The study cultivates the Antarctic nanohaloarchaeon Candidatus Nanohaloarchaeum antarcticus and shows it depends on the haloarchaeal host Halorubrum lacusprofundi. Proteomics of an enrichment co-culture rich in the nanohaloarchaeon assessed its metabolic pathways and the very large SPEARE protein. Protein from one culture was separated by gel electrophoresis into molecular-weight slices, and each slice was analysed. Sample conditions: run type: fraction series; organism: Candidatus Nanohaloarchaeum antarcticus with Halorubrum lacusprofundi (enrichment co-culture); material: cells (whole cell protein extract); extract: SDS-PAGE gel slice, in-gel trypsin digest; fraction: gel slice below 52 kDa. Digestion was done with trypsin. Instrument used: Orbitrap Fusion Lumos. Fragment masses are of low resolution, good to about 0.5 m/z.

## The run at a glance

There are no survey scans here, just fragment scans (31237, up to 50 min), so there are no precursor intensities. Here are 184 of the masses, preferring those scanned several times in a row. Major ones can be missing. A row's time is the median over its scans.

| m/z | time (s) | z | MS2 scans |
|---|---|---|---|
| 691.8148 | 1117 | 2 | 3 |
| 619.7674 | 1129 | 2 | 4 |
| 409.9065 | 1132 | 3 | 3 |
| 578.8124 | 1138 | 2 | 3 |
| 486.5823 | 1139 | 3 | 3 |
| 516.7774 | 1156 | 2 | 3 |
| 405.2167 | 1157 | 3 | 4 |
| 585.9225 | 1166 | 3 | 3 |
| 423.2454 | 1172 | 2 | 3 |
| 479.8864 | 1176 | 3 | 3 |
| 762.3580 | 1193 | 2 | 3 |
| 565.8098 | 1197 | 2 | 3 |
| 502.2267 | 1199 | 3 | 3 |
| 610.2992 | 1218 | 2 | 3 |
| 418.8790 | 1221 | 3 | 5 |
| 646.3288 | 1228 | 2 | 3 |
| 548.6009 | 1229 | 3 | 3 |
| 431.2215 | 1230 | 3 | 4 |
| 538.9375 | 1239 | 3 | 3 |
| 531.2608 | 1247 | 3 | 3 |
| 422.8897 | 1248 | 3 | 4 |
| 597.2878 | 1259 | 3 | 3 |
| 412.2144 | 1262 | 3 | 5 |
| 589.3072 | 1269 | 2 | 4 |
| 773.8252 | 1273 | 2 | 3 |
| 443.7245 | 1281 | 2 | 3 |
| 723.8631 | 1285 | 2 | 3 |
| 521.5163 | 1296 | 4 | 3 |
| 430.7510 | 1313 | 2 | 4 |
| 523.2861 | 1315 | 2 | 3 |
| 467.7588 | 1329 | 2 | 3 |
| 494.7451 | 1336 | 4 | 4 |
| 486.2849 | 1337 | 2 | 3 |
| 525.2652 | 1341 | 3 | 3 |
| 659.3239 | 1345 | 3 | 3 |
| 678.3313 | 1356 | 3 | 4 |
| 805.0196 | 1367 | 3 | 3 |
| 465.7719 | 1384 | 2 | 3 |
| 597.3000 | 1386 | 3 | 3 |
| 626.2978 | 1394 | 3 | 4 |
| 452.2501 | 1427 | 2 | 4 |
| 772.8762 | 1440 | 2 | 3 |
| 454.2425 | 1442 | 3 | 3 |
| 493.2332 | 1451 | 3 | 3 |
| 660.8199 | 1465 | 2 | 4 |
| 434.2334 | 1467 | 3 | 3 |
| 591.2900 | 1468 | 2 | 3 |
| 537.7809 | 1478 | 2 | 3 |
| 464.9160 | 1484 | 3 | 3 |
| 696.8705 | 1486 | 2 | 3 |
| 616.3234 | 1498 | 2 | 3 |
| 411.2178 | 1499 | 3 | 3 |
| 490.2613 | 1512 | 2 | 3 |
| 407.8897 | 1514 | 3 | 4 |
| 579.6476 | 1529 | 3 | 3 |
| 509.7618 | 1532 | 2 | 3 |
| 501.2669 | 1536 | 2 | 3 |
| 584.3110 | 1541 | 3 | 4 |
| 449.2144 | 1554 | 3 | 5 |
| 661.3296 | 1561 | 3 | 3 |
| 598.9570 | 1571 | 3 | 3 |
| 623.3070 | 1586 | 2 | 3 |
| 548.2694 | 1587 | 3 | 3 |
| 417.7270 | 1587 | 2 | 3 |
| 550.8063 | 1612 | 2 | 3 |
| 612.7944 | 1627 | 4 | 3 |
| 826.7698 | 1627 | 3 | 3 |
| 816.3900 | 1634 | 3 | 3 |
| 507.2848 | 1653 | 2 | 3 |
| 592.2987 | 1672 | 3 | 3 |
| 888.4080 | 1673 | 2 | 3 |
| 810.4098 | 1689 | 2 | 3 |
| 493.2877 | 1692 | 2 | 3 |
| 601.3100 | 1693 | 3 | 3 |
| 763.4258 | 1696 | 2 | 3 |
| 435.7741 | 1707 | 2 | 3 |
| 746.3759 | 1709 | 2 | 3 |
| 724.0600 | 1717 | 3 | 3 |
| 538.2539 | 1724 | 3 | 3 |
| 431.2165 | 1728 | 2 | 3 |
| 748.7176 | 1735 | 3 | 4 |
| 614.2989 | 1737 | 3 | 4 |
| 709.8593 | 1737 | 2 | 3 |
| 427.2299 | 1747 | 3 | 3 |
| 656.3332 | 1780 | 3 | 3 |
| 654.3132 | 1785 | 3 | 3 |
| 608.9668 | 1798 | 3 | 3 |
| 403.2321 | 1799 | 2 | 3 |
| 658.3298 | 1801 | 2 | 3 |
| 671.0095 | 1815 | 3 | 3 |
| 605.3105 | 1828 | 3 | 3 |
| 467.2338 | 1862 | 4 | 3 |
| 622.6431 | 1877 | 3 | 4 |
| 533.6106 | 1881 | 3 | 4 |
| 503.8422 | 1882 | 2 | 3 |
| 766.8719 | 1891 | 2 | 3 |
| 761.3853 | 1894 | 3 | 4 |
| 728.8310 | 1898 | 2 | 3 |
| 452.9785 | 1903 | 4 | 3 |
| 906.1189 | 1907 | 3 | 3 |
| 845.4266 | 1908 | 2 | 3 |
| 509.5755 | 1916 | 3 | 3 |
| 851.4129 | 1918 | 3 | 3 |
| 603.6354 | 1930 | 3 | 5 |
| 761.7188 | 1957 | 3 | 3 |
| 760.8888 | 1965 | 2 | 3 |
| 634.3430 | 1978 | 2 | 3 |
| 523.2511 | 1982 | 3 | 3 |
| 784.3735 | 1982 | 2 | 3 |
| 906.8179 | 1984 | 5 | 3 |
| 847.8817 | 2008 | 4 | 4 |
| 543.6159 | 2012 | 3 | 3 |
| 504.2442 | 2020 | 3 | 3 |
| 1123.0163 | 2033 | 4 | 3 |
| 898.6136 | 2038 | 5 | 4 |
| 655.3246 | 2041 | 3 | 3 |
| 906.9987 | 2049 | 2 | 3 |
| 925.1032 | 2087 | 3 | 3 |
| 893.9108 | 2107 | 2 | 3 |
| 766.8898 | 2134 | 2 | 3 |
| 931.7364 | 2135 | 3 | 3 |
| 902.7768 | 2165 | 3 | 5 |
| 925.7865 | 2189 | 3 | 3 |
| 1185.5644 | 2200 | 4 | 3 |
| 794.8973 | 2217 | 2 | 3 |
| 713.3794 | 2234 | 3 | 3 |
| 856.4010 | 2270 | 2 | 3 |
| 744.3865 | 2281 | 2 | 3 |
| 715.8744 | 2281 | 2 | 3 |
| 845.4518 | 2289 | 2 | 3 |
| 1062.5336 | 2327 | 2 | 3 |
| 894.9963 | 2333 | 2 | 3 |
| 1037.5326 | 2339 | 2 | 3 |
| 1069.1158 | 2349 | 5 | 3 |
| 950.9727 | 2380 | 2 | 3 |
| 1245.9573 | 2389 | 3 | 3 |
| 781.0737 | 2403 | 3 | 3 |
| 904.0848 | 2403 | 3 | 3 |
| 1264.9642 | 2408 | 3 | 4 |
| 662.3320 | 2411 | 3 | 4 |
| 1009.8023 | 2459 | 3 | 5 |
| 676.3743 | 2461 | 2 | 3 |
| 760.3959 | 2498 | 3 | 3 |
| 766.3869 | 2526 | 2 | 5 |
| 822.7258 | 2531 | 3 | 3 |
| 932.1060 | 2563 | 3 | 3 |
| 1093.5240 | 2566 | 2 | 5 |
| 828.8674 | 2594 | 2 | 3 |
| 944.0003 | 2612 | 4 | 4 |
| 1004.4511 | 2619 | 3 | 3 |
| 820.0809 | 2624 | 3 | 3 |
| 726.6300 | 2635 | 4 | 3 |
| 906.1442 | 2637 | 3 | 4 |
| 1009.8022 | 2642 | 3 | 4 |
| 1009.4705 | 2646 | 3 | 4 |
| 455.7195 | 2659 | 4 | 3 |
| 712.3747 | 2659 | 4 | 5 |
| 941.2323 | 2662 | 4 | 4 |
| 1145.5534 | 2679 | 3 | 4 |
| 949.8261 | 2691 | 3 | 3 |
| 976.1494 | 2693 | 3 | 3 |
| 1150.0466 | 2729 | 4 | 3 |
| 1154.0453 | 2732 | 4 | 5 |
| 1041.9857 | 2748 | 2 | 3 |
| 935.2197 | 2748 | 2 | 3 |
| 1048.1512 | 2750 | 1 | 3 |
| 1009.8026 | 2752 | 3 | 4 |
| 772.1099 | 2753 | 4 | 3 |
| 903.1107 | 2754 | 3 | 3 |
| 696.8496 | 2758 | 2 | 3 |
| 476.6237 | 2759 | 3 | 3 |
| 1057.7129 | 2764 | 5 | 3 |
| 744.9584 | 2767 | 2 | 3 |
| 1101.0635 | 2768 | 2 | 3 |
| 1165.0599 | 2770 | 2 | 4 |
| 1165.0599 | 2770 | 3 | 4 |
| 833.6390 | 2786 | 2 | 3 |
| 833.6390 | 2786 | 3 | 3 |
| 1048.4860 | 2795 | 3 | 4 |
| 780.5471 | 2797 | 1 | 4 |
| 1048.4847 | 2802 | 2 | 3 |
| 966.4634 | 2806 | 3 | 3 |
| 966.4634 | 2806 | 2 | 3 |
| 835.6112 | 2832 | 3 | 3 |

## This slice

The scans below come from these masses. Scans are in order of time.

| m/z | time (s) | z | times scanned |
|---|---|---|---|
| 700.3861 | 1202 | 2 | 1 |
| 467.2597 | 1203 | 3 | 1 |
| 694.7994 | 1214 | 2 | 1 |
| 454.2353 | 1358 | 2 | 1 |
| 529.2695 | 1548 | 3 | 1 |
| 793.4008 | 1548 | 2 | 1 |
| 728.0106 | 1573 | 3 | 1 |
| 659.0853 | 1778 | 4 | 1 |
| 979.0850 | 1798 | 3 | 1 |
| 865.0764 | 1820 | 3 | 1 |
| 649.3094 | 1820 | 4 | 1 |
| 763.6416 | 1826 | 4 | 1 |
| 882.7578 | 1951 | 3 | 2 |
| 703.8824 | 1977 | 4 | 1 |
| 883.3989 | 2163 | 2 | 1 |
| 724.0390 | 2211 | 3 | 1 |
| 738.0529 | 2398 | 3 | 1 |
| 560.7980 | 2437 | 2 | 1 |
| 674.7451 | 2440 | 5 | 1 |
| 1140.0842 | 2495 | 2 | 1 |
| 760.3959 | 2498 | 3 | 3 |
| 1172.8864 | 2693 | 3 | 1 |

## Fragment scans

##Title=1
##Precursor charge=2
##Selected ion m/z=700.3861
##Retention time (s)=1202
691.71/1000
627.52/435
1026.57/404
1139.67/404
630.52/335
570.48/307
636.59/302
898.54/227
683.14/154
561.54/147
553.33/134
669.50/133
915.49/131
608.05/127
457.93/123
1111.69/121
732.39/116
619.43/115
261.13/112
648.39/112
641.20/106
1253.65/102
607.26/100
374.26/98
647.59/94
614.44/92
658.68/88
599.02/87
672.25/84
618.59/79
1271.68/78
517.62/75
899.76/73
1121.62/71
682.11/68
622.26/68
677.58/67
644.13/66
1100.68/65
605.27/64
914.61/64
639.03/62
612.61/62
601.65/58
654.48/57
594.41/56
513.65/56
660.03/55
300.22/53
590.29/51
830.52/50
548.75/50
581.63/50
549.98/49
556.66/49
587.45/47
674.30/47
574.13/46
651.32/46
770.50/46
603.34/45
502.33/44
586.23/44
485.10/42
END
Best match: GELADRQQKLNK (near certain)
Annotated peaks:
| m/z | ion |
|---|---|
| 691.71 | prec-H2O^2 |
| 627.52 | b11^2 |
| 1026.57 | b9 |
| 1139.67 | b10 |
| 630.52 | y5 |
| 570.48 | b10^2 |
| 898.54 | b8 |
| 457.93 | y7^2 |
| 1111.69 | a10 |
| 261.13 | y2 |
| 1253.65 | b11 |
| 607.26 | y10^2 |
| 374.26 | y3 |
| 672.25 | y11^2 |
| 1121.62 | b10-H2O |
| 1100.68 | y9 |
| 914.61 | y7 |
| 300.22 | b3 |
| 770.50 | b7 |
| 502.33 | y4 |

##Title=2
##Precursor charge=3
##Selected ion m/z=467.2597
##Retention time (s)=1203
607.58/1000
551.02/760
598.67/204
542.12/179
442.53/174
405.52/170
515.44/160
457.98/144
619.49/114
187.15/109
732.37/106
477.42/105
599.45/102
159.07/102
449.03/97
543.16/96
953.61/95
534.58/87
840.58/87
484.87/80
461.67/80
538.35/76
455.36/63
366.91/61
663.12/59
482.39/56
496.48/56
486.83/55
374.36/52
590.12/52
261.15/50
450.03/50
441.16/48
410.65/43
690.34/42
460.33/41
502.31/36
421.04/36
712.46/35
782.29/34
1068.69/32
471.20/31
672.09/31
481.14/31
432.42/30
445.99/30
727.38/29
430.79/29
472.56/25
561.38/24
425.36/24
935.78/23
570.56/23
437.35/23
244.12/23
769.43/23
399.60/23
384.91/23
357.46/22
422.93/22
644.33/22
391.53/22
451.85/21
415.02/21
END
The same neutral mass as scan 1, in a different charge state and at about the same time. Shared peaks include scan 1's b10^2, y2, y3, y4, y7^2, y10^2 and y11^2.
Best match: GELADRQQKLNK (near certain)
Annotated peaks:
| m/z | ion |
|---|---|
| 607.58 | y10^2 |
| 551.02 | y9^2 |
| 598.67 | y10-H2O^2 or y10-NH3^2 |
| 542.12 | y9-H2O^2 or y9-NH3^2 |
| 405.52 | y10^3 |
| 515.44 | y8^2 |
| 457.98 | y7^2 |
| 187.15 | b2 |
| 159.07 | a2 |
| 374.36 | y3 |
| 261.15 | y2 |
| 502.31 | y4 |
| 672.09 | y11^2 |
| 570.56 | b10^2 |

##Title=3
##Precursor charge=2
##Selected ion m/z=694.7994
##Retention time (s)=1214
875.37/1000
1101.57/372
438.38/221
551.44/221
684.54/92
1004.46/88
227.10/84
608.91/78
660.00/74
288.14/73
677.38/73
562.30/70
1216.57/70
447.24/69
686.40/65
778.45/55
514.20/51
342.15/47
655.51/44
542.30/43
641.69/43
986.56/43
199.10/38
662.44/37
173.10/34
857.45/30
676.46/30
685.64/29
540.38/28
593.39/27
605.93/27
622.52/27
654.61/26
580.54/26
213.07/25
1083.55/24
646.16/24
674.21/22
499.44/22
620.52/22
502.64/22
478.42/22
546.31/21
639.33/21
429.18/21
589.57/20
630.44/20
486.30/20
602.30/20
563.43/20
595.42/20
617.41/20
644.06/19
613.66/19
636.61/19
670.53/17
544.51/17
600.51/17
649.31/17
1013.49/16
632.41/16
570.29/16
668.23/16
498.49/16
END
Best match: TADPEPTDDGQSR (near certain)
Annotated peaks:
| m/z | ion |
|---|---|
| 875.37 | y8 |
| 1101.57 | y10 |
| 438.38 | y8^2 |
| 551.44 | y10^2 |
| 1004.46 | y9 |
| 608.91 | y11^2 |
| 288.14 | b3 |
| 677.38 | y6 |
| 562.30 | y5 |
| 1216.57 | y11 |
| 447.24 | y4 |
| 778.45 | y7 |
| 514.20 | b5 |
| 173.10 | b2 |
| 857.45 | y8-H2O |
| 593.39 | b6-H2O |
| 1083.55 | y10-H2O |
| 563.43 | y5 isotope |

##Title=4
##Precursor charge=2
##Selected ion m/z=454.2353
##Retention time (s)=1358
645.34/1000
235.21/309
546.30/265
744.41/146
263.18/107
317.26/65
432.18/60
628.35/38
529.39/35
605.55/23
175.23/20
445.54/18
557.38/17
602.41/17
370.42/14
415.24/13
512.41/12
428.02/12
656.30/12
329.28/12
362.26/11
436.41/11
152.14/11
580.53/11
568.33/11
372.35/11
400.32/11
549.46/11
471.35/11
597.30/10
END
Best match: YVVNDAAR (near certain)
Annotated peaks:
| m/z | ion |
|---|---|
| 645.34 | y6 |
| 235.21 | a2 |
| 546.30 | y5 |
| 744.41 | y7 |
| 263.18 | b2 |
| 317.26 | y3 |
| 432.18 | y4 |
| 628.35 | y6-NH3 |
| 529.39 | y5-NH3 |
| 175.23 | y1 |

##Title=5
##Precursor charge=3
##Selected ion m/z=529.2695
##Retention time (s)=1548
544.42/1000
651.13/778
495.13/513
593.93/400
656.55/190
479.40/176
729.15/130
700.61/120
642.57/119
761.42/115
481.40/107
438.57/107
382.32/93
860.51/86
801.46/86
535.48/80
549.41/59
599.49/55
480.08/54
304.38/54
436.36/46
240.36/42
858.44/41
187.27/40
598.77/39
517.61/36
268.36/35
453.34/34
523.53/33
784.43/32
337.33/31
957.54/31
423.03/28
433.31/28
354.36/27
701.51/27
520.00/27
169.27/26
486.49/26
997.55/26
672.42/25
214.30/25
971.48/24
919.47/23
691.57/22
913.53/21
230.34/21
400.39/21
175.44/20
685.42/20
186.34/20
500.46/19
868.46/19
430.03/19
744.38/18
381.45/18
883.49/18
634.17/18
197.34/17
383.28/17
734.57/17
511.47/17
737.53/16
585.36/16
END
Best match: EGVNVVINGRDEER (near certain)
Annotated peaks:
| m/z | ion |
|---|---|
| 544.42 | y9^2 |
| 651.13 | y11^2 |
| 495.13 | y8^2 |
| 593.93 | y10^2 |
| 729.15 | y13^2 |
| 700.61 | y12^2 |
| 761.42 | y6 |
| 481.40 | b5-H2O |
| 438.57 | y7^2 |
| 382.32 | b4-H2O |
| 535.48 | y9-H2O^2 |
| 304.38 | y2 |
| 187.27 | b2 |
| 268.36 | b3-H2O |
| 433.31 | y3 |
| 520.00 | b10^2 |
| 169.27 | b2-H2O |
| 400.39 | b4 |
| 383.28 | b4-H2O isotope |

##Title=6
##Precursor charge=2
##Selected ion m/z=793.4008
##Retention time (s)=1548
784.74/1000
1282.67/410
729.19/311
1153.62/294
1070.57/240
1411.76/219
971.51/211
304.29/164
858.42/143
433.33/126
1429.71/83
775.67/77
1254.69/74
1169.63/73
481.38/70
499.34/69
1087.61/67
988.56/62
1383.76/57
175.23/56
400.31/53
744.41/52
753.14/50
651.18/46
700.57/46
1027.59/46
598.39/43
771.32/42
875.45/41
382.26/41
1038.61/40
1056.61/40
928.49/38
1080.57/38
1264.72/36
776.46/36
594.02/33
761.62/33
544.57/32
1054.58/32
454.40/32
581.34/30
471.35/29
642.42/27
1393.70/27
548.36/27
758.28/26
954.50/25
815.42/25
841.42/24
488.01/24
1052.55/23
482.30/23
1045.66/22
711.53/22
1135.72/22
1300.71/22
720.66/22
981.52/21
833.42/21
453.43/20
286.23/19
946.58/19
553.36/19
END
Same neutral mass as scan 5, in a different charge state and at about the same time. Recurring here: that scan's b4, y2, y3, y10^2, y12^2 and y13^2.
Best match: EGVNVVINGRDEER (near certain)
Annotated peaks:
| m/z | ion |
|---|---|
| 784.74 | prec-H2O^2 |
| 1282.67 | b12 |
| 729.19 | y13^2 |
| 1153.62 | b11 |
| 1070.57 | y9-NH3 |
| 1411.76 | b13 |
| 971.51 | y8-NH3 |
| 304.29 | y2 |
| 858.42 | y7-NH3 |
| 433.33 | y3 |
| 1254.69 | a12 |
| 1169.63 | y10-NH3 |
| 481.38 | b5-H2O |
| 499.34 | b5 |
| 1087.61 | y9 |
| 988.56 | y8 |
| 1383.76 | a13 |
| 175.23 | y1 |
| 400.31 | b4 |
| 744.41 | y6-NH3 |
| 700.57 | y12^2 |
| 598.39 | b6 |
| 875.45 | y7 |
| 382.26 | b4-H2O |
| 1038.61 | b10 |
| 1264.72 | b12-H2O |
| 594.02 | y10^2 |
| 581.34 | b6-NH3 |
| 471.35 | a5 |
| 1393.70 | b13-H2O |
| 548.36 | y4 |
| 711.53 | b7 |
| 1135.72 | b11-H2O |
| 1300.71 | y11 |

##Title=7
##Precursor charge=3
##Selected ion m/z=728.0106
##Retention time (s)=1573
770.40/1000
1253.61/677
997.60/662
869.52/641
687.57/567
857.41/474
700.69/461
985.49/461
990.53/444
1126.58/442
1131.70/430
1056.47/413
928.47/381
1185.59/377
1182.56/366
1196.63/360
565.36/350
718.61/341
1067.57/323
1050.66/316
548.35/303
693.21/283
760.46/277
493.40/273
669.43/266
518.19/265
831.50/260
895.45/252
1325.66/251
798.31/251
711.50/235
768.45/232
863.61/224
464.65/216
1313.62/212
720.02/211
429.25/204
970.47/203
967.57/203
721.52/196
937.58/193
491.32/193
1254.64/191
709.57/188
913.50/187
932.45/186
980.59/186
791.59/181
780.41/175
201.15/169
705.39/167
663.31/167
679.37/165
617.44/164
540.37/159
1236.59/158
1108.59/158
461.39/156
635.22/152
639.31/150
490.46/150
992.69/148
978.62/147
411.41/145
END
Best match: HAGEVAYEAGAEQVTEEHVR (near certain)
Annotated peaks:
| m/z | ion |
|---|---|
| 770.40 | y6 |
| 997.60 | y8 |
| 869.52 | y7 |
| 857.41 | b8 |
| 985.49 | b10 |
| 1126.58 | y9 |
| 1056.47 | b11 |
| 928.47 | b9 |
| 1185.59 | b12 |
| 565.36 | b6 |
| 493.40 | b10^2 |
| 669.43 | y5 |
| 1325.66 | y12 |
| 1313.62 | b13 |
| 429.25 | b8^2 |
| 980.59 | y8-NH3 |
| 663.31 | y12^2 |
| 540.37 | y4 |
| 1108.59 | y9-H2O |
| 978.62 | y18-H2O^2 |
| 411.41 | y3 |

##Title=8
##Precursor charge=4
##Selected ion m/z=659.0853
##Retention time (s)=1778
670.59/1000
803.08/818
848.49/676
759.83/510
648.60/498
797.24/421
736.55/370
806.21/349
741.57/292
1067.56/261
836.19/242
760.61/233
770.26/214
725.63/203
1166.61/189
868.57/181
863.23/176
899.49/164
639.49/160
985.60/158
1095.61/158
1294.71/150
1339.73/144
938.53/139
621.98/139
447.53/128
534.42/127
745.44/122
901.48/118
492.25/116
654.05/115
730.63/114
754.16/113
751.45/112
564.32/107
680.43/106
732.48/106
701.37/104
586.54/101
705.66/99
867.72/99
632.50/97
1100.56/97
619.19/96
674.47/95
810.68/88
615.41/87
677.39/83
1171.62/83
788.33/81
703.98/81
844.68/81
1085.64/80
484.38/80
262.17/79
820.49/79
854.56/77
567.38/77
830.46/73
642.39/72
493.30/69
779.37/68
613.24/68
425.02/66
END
Best match: GAVEAWREPVAQPAADHPALASAYR (near certain)
Annotated peaks:
| m/z | ion |
|---|---|
| 670.59 | y13^2 |
| 803.08 | y22^3 |
| 848.49 | y8 |
| 759.83 | y21^3 |
| 1067.56 | a10 |
| 1166.61 | b11 |
| 899.49 | b8 |
| 985.60 | y9 |
| 1095.61 | b10 |
| 1294.71 | b12 |
| 1339.73 | y13 |
| 621.98 | y12^2 |
| 447.53 | y13^3 |
| 751.45 | y7 |
| 680.43 | y6 |
| 586.54 | y11^2 |
| 1100.56 | y10 |
| 1171.62 | y11 |
| 820.49 | b24^3 |
| 567.38 | y5 |
| 830.46 | y8-H2O |
| 425.02 | y8^2 |

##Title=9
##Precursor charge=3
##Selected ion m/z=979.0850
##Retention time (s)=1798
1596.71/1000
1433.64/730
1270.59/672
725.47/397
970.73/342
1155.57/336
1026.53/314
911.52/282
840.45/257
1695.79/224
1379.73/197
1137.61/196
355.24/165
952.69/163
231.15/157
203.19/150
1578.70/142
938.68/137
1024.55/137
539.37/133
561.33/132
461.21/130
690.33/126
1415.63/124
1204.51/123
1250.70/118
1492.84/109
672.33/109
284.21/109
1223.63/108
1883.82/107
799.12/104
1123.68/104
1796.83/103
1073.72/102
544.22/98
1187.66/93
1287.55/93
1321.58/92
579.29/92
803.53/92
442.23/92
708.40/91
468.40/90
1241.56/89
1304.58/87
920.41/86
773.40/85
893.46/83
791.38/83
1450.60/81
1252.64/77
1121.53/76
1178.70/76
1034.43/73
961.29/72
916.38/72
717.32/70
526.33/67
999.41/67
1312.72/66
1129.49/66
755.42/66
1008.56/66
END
Best match: TEDDTQTFNSTVYYDEDADGEAIAHK (near certain)
Annotated peaks:
| m/z | ion |
|---|---|
| 1596.71 | y14 |
| 1433.64 | y13 |
| 1270.59 | y12 |
| 725.47 | y7 |
| 1155.57 | y11 |
| 1026.53 | y10 |
| 911.52 | y9 |
| 840.45 | y8 |
| 1695.79 | y15 |
| 1137.61 | y11-H2O |
| 355.24 | y3 |
| 231.15 | b2 |
| 203.19 | a2 |
| 1578.70 | y14-H2O |
| 539.37 | y5 |
| 461.21 | b4 |
| 690.33 | b6 |
| 1415.63 | y13-H2O |
| 672.33 | b6-H2O |
| 284.21 | y2 |
| 1883.82 | y17 |
| 799.12 | y14^2 |
| 1123.68 | y20^2 |
| 1796.83 | y16 |
| 544.22 | b5-H2O |
| 1187.66 | y21^2 |
| 1321.58 | b12-H2O |
| 708.40 | y7-NH3 or y13-H2O^2 |
| 468.40 | y4 |
| 920.41 | b8-H2O |
| 773.40 | b7-H2O |
| 893.46 | y9-H2O |
| 791.38 | b7 |
| 1252.64 | y12-H2O |
| 1121.53 | b10-H2O |
| 1178.70 | y21-H2O^2 |
| 1034.43 | b9-H2O |
| 717.32 | y13^2 |
| 999.41 | y18^2 |
| 1008.56 | y10-H2O |

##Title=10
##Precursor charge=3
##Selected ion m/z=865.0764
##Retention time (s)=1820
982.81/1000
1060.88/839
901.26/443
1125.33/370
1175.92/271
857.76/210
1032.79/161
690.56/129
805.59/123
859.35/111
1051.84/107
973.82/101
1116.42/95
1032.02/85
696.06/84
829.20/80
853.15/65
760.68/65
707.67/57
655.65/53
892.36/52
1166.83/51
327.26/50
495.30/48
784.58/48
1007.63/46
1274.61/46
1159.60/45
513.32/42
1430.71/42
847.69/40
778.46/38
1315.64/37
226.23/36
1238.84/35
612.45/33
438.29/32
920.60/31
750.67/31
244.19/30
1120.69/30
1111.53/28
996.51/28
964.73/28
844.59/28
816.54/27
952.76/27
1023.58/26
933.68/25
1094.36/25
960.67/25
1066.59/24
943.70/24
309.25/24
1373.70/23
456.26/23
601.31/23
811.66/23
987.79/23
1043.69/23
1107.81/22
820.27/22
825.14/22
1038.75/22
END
Best match: ENTEGVYSGHENRLSDDLSTLTR (near certain)
Annotated peaks:
| m/z | ion |
|---|---|
| 982.81 | y17^2 |
| 1060.88 | y19^2 |
| 901.26 | y16^2 |
| 1125.33 | y20^2 |
| 1175.92 | y21^2 |
| 857.76 | y15^2 |
| 690.56 | y6 |
| 805.59 | y7 |
| 859.35 | prec-H2O^3 |
| 973.82 | y17-H2O^2 or y17-NH3^2 |
| 1116.42 | y20-H2O^2 or y20-NH3^2 |
| 1032.02 | y18^2 |
| 696.06 | y12^2 |
| 760.68 | y13^2 |
| 1007.63 | y9 |
| 1159.60 | b21^2 |
| 920.60 | y8 |
| 244.19 | b2 |
| 1120.69 | y10 |
| 456.26 | b4-H2O |

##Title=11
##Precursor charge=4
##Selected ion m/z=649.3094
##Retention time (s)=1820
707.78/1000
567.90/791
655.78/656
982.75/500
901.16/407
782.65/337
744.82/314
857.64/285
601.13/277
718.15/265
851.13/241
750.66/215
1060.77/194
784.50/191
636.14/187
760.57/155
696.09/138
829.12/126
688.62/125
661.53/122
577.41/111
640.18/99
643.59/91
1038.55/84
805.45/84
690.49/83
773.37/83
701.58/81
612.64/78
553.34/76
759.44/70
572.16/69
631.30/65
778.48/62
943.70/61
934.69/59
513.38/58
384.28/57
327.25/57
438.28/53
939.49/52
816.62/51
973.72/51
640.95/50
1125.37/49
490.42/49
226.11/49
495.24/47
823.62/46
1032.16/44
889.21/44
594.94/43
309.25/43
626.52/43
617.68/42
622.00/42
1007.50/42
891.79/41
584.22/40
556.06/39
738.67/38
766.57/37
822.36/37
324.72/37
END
Best match: ENTEGVYSGHENRLSDDLSTLTR selected as M+1 (near certain)
Annotated peaks:
| m/z | ion |
|---|---|
| 707.78 | y19^3 |
| 655.78 | y17^3 |
| 982.75 | y17^2 |
| 901.16 | y16^2 |
| 857.64 | y15^2 |
| 601.13 | y16^3 |
| 750.66 | y20^3 |
| 1060.77 | y19^2 |
| 760.57 | y13^2 |
| 696.09 | y12^2 |
| 829.12 | y14^2 |
| 688.62 | y18^3 |
| 577.41 | y5 |
| 805.45 | y7 |
| 690.49 | y6 |
| 773.37 | b21^3 |
| 490.42 | y4 |
| 226.11 | b2-H2O |
| 1032.16 | y18^2 |
| 1007.50 | y9 |

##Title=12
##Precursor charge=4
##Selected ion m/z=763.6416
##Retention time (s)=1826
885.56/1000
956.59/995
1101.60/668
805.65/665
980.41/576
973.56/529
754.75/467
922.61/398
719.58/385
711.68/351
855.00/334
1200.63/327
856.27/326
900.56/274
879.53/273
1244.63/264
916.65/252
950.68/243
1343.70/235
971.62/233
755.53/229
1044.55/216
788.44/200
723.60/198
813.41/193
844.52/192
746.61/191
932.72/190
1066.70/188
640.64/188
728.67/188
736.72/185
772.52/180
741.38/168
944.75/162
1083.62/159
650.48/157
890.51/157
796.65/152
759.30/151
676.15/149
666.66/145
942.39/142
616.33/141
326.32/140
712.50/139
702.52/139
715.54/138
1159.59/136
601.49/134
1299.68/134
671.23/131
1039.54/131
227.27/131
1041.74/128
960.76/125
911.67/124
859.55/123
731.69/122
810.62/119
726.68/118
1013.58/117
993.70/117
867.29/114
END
Best match: IATLSESEREAGVVTASAGNHAQGVALAADR (near certain)
Annotated peaks:
| m/z | ion |
|---|---|
| 885.56 | y27^3 |
| 956.59 | y29^3 |
| 805.65 | y17^2 |
| 980.41 | y30^3 |
| 754.75 | y16^2 |
| 719.58 | y15^2 |
| 855.00 | y18^2 |
| 856.27 | y26^3 |
| 900.56 | y9 |
| 1244.63 | b12 |
| 1343.70 | b13 |
| 971.62 | y10 |
| 813.41 | b8-H2O or y25^3 |
| 772.52 | y8 or b15^2 |
| 741.38 | y23^3 |
| 759.30 | prec-H2O^4 |
| 676.15 | y14^2 |
| 616.33 | y6 |
| 702.52 | b7 |
| 715.54 | y7 |

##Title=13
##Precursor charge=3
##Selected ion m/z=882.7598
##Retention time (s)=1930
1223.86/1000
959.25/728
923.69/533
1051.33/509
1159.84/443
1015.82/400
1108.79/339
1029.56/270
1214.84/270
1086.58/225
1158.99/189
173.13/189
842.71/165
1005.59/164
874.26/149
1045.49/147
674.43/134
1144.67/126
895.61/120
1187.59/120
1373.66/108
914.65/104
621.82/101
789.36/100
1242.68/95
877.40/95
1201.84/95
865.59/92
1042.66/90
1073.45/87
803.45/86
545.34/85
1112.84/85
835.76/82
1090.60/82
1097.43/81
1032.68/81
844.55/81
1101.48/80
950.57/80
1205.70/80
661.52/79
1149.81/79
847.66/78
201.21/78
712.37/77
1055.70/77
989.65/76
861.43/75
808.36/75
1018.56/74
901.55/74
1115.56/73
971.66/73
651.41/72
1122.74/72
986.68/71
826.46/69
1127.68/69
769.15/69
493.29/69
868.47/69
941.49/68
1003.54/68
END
Best match: TVETDALAGTTGRGETPAEDEWLAR (near certain)
Annotated peaks:
| m/z | ion |
|---|---|
| 1223.86 | y23^2 |
| 959.25 | y18^2 |
| 923.69 | y17^2 |
| 1051.33 | y20^2 or b21^2 |
| 1015.82 | y19^2 |
| 1108.79 | y21^2 |
| 1214.84 | y23-H2O^2 |
| 1086.58 | y9 |
| 1158.99 | y22^2 |
| 173.13 | a2 |
| 674.43 | y5 |
| 1144.67 | b22^2 |
| 1187.59 | y10 |
| 1373.66 | y12 |
| 914.65 | y17-H2O^2 |
| 789.36 | y6 |
| 545.34 | y4 |
| 844.55 | y15^2 |
| 201.21 | b2 |
| 712.37 | b7-H2O |
| 989.65 | y8 |
| 941.49 | b10-H2O |

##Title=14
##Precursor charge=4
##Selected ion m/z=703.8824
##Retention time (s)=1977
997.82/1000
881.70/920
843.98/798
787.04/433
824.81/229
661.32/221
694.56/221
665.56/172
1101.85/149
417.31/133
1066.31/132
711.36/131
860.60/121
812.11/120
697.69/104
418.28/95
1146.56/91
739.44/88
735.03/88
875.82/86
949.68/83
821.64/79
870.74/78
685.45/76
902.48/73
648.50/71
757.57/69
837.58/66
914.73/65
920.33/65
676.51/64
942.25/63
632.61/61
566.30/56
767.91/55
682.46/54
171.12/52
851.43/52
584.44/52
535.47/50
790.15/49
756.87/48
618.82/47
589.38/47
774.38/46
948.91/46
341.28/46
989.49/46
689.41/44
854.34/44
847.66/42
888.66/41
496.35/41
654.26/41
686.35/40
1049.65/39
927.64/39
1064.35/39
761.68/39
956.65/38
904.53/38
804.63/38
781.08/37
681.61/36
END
Best match: AVLGLGVAHPGVVEGFHGAEFERPLPR selected as M+1 (near certain)
Annotated peaks:
| m/z | ion |
|---|---|
| 997.82 | y18^2 |
| 787.04 | y22^3 |
| 824.81 | y23^3 |
| 665.56 | y18^3 |
| 1101.85 | y20^2 |
| 1066.31 | y19^2 |
| 711.36 | y19^3 |
| 812.11 | b17-H2O^2 |
| 735.03 | y20^3 |
| 949.68 | b20^2 |
| 171.12 | b2 |
| 756.87 | y13^2 |
| 341.28 | b4 |
| 681.61 | b8 |

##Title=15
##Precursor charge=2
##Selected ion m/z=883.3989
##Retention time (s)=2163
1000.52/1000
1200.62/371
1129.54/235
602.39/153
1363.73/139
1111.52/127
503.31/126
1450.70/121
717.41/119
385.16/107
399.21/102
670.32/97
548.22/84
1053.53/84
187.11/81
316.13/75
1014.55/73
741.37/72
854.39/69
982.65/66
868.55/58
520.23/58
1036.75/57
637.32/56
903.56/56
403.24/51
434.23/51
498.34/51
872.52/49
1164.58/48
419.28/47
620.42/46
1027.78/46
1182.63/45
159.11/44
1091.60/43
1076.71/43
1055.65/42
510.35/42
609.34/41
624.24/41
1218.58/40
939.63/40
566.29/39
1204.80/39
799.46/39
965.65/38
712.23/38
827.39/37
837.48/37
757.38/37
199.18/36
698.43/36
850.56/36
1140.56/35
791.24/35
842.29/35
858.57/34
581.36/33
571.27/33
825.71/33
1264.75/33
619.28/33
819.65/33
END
Best match: DAESYAEPWDVGDALK (near certain)
Annotated peaks:
| m/z | ion |
|---|---|
| 1000.52 | y9 |
| 1200.62 | y11 |
| 1129.54 | y10 |
| 602.39 | y6 |
| 1363.73 | y12 |
| 1111.52 | y10-H2O |
| 503.31 | y5 |
| 1450.70 | y13 |
| 717.41 | y7 |
| 385.16 | b4-H2O |
| 548.22 | b5-H2O |
| 187.11 | b2 |
| 316.13 | b3 |
| 637.32 | b6 |
| 903.56 | y8 |
| 403.24 | b4 |
| 1164.58 | b10 |
| 1182.63 | y11-H2O |
| 609.34 | a6 |
| 566.29 | b5 |
| 619.28 | b6-H2O |

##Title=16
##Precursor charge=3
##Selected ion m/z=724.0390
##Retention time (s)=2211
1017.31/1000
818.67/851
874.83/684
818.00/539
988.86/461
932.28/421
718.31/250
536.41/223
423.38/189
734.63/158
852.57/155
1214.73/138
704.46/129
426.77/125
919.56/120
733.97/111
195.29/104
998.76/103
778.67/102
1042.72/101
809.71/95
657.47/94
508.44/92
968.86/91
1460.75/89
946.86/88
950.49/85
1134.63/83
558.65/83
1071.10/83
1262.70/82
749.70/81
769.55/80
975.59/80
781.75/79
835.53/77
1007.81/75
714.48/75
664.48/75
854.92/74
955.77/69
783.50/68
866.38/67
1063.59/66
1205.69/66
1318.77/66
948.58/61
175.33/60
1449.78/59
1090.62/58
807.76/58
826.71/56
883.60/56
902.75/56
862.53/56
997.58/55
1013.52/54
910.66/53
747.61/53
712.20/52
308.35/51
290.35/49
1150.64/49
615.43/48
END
Best match: HGLDLPAPFAALDTAAYRDR (near certain)
Annotated peaks:
| m/z | ion |
|---|---|
| 1017.31 | y19^2 |
| 874.83 | y16^2 |
| 818.00 | y15^2 |
| 988.86 | y18^2 |
| 932.28 | y17^2 |
| 718.31 | prec-H2O^3 |
| 536.41 | b5 |
| 423.38 | b4 |
| 852.57 | y7 |
| 704.46 | b7 |
| 426.77 | y7^2 |
| 733.97 | y13^2 |
| 195.29 | b2 |
| 998.76 | b19^2 |
| 508.44 | a5 |
| 950.49 | y8-NH3 |
| 1134.63 | y10-NH3 |
| 769.55 | y14^2 |
| 781.75 | b16^2 |
| 835.53 | y7-NH3 |
| 783.50 | b8-H2O |
| 1063.59 | y9-NH3 |
| 1205.69 | y11-NH3 |
| 1318.77 | b13 |
| 948.58 | b9 |
| 175.33 | y1 |
| 1449.78 | y13-NH3 |
| 1090.62 | b11 |
| 308.35 | b3 |
| 615.43 | b6-H2O |

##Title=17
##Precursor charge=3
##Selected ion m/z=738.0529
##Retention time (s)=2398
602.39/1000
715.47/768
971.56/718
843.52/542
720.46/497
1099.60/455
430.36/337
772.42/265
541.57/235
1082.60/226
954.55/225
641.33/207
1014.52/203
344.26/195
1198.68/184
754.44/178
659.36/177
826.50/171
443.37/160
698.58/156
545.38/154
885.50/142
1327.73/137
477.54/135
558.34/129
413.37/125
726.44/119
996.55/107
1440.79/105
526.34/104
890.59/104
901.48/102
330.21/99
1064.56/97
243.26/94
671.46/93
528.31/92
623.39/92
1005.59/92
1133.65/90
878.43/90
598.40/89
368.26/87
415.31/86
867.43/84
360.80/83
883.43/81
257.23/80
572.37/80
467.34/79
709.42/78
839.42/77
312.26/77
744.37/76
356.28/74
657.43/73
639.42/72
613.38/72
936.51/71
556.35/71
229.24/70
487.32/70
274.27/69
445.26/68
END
Best match: unknown

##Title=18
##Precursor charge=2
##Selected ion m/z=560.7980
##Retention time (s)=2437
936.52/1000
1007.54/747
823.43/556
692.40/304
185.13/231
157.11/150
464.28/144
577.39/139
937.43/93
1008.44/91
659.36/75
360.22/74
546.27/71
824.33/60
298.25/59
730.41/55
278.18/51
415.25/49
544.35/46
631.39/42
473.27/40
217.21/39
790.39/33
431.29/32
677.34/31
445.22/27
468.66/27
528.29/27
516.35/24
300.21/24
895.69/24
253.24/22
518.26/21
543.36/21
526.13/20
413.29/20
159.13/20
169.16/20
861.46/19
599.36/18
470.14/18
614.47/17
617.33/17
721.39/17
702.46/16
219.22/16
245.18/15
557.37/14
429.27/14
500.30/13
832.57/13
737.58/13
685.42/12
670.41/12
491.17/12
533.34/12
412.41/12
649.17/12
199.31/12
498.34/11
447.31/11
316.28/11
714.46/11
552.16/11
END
Best match: IALMDLWMK (near certain)
Annotated peaks:
| m/z | ion |
|---|---|
| 936.52 | y7 |
| 1007.54 | y8 |
| 823.43 | y6 |
| 692.40 | y5 |
| 185.13 | b2 |
| 157.11 | a2 |
| 464.28 | y3 |
| 577.39 | y4 |
| 937.43 | y7 isotope |
| 1008.44 | y8 isotope |
| 824.33 | y6 isotope |
| 298.25 | b3 |
| 278.18 | y2 |
| 544.35 | b5 |
| 516.35 | a5 |

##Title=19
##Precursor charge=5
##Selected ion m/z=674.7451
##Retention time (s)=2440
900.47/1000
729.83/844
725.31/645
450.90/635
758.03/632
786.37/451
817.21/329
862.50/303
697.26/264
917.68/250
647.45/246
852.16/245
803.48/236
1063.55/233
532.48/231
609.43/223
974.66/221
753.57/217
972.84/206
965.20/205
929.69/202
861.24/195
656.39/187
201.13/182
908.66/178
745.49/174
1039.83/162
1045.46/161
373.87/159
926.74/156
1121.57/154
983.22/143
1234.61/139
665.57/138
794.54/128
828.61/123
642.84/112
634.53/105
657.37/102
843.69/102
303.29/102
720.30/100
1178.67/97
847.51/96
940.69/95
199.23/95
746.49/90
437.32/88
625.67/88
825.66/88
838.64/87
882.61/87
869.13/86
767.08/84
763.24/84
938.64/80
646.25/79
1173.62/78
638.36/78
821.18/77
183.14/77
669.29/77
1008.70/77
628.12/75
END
Best match: EVLIESLHTLLDRLPDTASAMYPGHGDVYR selected as M+1 (very likely)
Annotated peaks:
| m/z | ion |
|---|---|
| 900.47 | y8 |
| 450.90 | y8^2 |
| 786.37 | y7-NH3 |
| 817.21 | b14^2 or y22^3 |
| 862.50 | y23^3 |
| 803.48 | y7 |
| 1063.55 | y9 |
| 532.48 | y9^2 |
| 609.43 | y5 |
| 201.13 | a2 |
| 1045.46 | y9-H2O |
| 373.87 | y6^2 |
| 437.32 | y3 |
| 869.13 | y16^2 |

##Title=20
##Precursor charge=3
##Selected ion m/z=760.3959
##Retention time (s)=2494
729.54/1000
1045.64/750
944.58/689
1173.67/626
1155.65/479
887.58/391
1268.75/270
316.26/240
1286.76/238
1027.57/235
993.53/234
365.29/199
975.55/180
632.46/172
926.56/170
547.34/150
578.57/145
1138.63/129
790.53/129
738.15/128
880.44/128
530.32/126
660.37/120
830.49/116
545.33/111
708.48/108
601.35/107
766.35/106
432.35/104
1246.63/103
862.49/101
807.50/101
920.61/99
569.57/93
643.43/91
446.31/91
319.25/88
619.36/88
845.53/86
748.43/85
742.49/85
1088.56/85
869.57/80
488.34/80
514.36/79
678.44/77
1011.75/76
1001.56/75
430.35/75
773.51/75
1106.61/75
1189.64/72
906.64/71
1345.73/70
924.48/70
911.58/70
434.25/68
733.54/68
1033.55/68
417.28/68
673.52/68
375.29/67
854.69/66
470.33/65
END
Best match: SDLMTAFNIIQTGGTPSLISGR (near certain)
Annotated peaks:
| m/z | ion |
|---|---|
| 729.54 | y7 |
| 1045.64 | y11 |
| 944.58 | y10 |
| 1173.67 | y12 |
| 887.58 | y9 |
| 1268.75 | y13-H2O |
| 316.26 | b3 |
| 1286.76 | y13 |
| 1027.57 | y11-H2O |
| 993.53 | b9 |
| 365.29 | y7^2 |
| 975.55 | b9-H2O |
| 632.46 | y6 |
| 926.56 | y10-H2O |
| 880.44 | b8 |
| 530.32 | b5-H2O |
| 830.49 | y8 |
| 545.33 | y5 |
| 601.35 | b6-H2O |
| 766.35 | b7 |
| 432.35 | y4 |
| 862.49 | b8-H2O |
| 319.25 | y3 |
| 619.36 | b6 |
| 748.43 | b7-H2O or y15-H2O^2 |
| 1088.56 | b10-H2O |
| 869.57 | y9-H2O |
| 514.36 | y11-H2O^2 |
| 1106.61 | b10 |
| 924.48 | b18^2 |

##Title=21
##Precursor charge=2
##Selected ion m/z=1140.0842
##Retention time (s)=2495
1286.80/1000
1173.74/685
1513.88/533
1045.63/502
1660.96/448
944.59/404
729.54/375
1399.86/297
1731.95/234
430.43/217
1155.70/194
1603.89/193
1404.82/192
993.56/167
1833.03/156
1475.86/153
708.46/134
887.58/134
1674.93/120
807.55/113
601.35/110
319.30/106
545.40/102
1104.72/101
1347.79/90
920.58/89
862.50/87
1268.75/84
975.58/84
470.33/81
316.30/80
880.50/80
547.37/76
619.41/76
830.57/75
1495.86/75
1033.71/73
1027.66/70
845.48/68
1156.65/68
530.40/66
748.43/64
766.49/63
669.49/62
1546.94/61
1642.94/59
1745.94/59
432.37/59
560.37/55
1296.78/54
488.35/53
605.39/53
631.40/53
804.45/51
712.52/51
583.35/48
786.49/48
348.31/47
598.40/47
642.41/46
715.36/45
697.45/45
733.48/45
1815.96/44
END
The same neutral mass as scan 20, at another charge and at about the same time. Recurring here: scan 20's y5, y7, y8, y9, y10, y11, y12 and y13.
Best match: SDLMTAFNIIQTGGTPSLISGR (near certain)
Annotated peaks:
| m/z | ion |
|---|---|
| 1286.80 | y13 |
| 1173.74 | y12 |
| 1513.88 | y15 |
| 1045.63 | y11 |
| 1660.96 | y16 |
| 944.59 | y10 |
| 729.54 | y7 |
| 1399.86 | y14 |
| 1731.95 | y17 |
| 1155.70 | y12-H2O |
| 993.56 | b9 |
| 1833.03 | y18 |
| 887.58 | y9 |
| 601.35 | b6-H2O |
| 319.30 | y3 |
| 545.40 | y5 |
| 862.50 | b8-H2O |
| 1268.75 | y13-H2O |
| 975.58 | b9-H2O |
| 316.30 | b3 |
| 880.50 | b8 |
| 619.41 | b6 |
| 830.57 | y8 |
| 1495.86 | y15-H2O |
| 1027.66 | y11-H2O |
| 530.40 | b5-H2O |
| 748.43 | b7-H2O |
| 766.49 | b7 |
| 1642.94 | y16-H2O |
| 432.37 | y4 |
| 712.52 | y7-NH3 |
| 1815.96 | y18-NH3 |

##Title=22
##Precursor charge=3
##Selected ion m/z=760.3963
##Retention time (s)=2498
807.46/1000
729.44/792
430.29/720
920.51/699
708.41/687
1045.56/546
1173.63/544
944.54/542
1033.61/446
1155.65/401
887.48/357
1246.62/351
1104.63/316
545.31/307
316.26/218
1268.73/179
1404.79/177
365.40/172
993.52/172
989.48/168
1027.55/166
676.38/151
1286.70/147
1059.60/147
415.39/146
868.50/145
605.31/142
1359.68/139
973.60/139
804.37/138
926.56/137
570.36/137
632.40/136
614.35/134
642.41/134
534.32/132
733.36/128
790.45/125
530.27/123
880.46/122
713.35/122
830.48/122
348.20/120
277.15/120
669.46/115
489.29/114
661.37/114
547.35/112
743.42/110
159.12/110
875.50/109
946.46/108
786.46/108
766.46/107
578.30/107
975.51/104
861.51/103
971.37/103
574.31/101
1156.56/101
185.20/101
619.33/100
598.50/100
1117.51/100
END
The same precursor as scan 20 and at about the same time. Shared peaks include scan 20's y7, y7^2, y8, y9, y10, y11, y12 and y13.
Best match: SDLMTAFNIIQTGGTPSLISGR (near certain)
Annotated peaks:
| m/z | ion |
|---|---|
| 729.44 | y7 |
| 1045.56 | y11 |
| 1173.63 | y12 |
| 944.54 | y10 |
| 887.48 | y9 |
| 545.31 | y5 |
| 316.26 | b3 |
| 1268.73 | y13-H2O |
| 365.40 | y7^2 |
| 993.52 | b9 |
| 1027.55 | y11-H2O |
| 1286.70 | y13 |
| 973.60 | y19-H2O^2 |
| 926.56 | y10-H2O |
| 632.40 | y6 |
| 614.35 | y6-H2O |
| 530.27 | b5-H2O |
| 880.46 | b8 |
| 830.48 | y8 |
| 766.46 | b7 |
| 975.51 | b9-H2O |
| 619.33 | b6 |

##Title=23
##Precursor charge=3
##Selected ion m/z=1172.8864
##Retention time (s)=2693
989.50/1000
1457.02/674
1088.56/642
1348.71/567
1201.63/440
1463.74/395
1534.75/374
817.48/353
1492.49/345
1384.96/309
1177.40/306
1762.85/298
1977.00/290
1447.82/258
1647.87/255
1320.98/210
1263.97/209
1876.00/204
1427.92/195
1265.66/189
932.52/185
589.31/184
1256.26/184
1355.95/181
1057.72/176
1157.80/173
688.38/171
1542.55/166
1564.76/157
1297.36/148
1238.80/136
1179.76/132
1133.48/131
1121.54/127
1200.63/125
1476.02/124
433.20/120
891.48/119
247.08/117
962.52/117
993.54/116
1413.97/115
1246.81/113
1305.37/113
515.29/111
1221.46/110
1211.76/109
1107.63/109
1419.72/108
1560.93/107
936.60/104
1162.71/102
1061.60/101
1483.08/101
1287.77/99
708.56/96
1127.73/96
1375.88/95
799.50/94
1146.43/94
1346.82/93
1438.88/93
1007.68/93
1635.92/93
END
Best match: MDADTAGSGALGDLGAHTLDLADFLVGDEVGEIDR (near certain)
Annotated peaks:
| m/z | ion |
|---|---|
| 989.50 | y9 |
| 1457.02 | y29^2 |
| 1088.56 | y10 |
| 1348.71 | y12 |
| 1201.63 | y11 |
| 1463.74 | y13 |
| 1534.75 | y14 |
| 817.48 | y7 |
| 1492.49 | y30^2 |
| 1384.96 | y27^2 |
| 1762.85 | y16 |
| 1977.00 | y18 |
| 1447.82 | y29-H2O^2 |
| 1647.87 | y15 |
| 1320.98 | y25^2 |
| 1876.00 | y17 |
| 932.52 | y8 |
| 589.31 | y5 |
| 1057.72 | y19^2 |
| 688.38 | y6 |
| 1121.54 | y21^2 |
| 433.20 | b4 |
| 247.08 | b2 |
| 515.29 | y4-NH3 |
| 1375.88 | y27-H2O^2 |
| 799.50 | y7-H2O |
| 1635.92 | y33^2 |

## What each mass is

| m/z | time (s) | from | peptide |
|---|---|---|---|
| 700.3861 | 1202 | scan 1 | GELADRQQKLNK |
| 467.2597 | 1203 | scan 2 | GELADRQQKLNK |
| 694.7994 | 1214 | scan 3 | TADPEPTDDGQSR |
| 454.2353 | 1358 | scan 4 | YVVNDAAR |
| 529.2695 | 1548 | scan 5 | EGVNVVINGRDEER |
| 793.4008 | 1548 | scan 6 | EGVNVVINGRDEER |
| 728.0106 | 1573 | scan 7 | HAGEVAYEAGAEQVTEEHVR |
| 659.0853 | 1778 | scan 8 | GAVEAWREPVAQPAADHPALASAYR |
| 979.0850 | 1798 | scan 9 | TEDDTQTFNSTVYYDEDADGEAIAHK |
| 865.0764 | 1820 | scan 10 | ENTEGVYSGHENRLSDDLSTLTR |
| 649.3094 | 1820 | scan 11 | ENTEGVYSGHENRLSDDLSTLTR selected as M+1 |
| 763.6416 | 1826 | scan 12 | IATLSESEREAGVVTASAGNHAQGVALAADR |
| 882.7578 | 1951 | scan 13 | TVETDALAGTTGRGETPAEDEWLAR |
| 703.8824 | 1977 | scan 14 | AVLGLGVAHPGVVEGFHGAEFERPLPR selected as M+1 |
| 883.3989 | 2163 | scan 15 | DAESYAEPWDVGDALK |
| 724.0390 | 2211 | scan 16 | HGLDLPAPFAALDTAAYRDR |
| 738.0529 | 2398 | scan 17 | not assigned |
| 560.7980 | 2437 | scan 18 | IALMDLWMK |
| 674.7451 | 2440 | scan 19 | EVLIESLHTLLDRLPDTASAMYPGHGDVYR selected as M+1 |
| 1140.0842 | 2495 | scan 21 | SDLMTAFNIIQTGGTPSLISGR |
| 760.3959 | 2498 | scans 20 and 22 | SDLMTAFNIIQTGGTPSLISGR |
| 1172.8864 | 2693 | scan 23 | MDADTAGSGALGDLGAHTLDLADFLVGDEVGEIDR |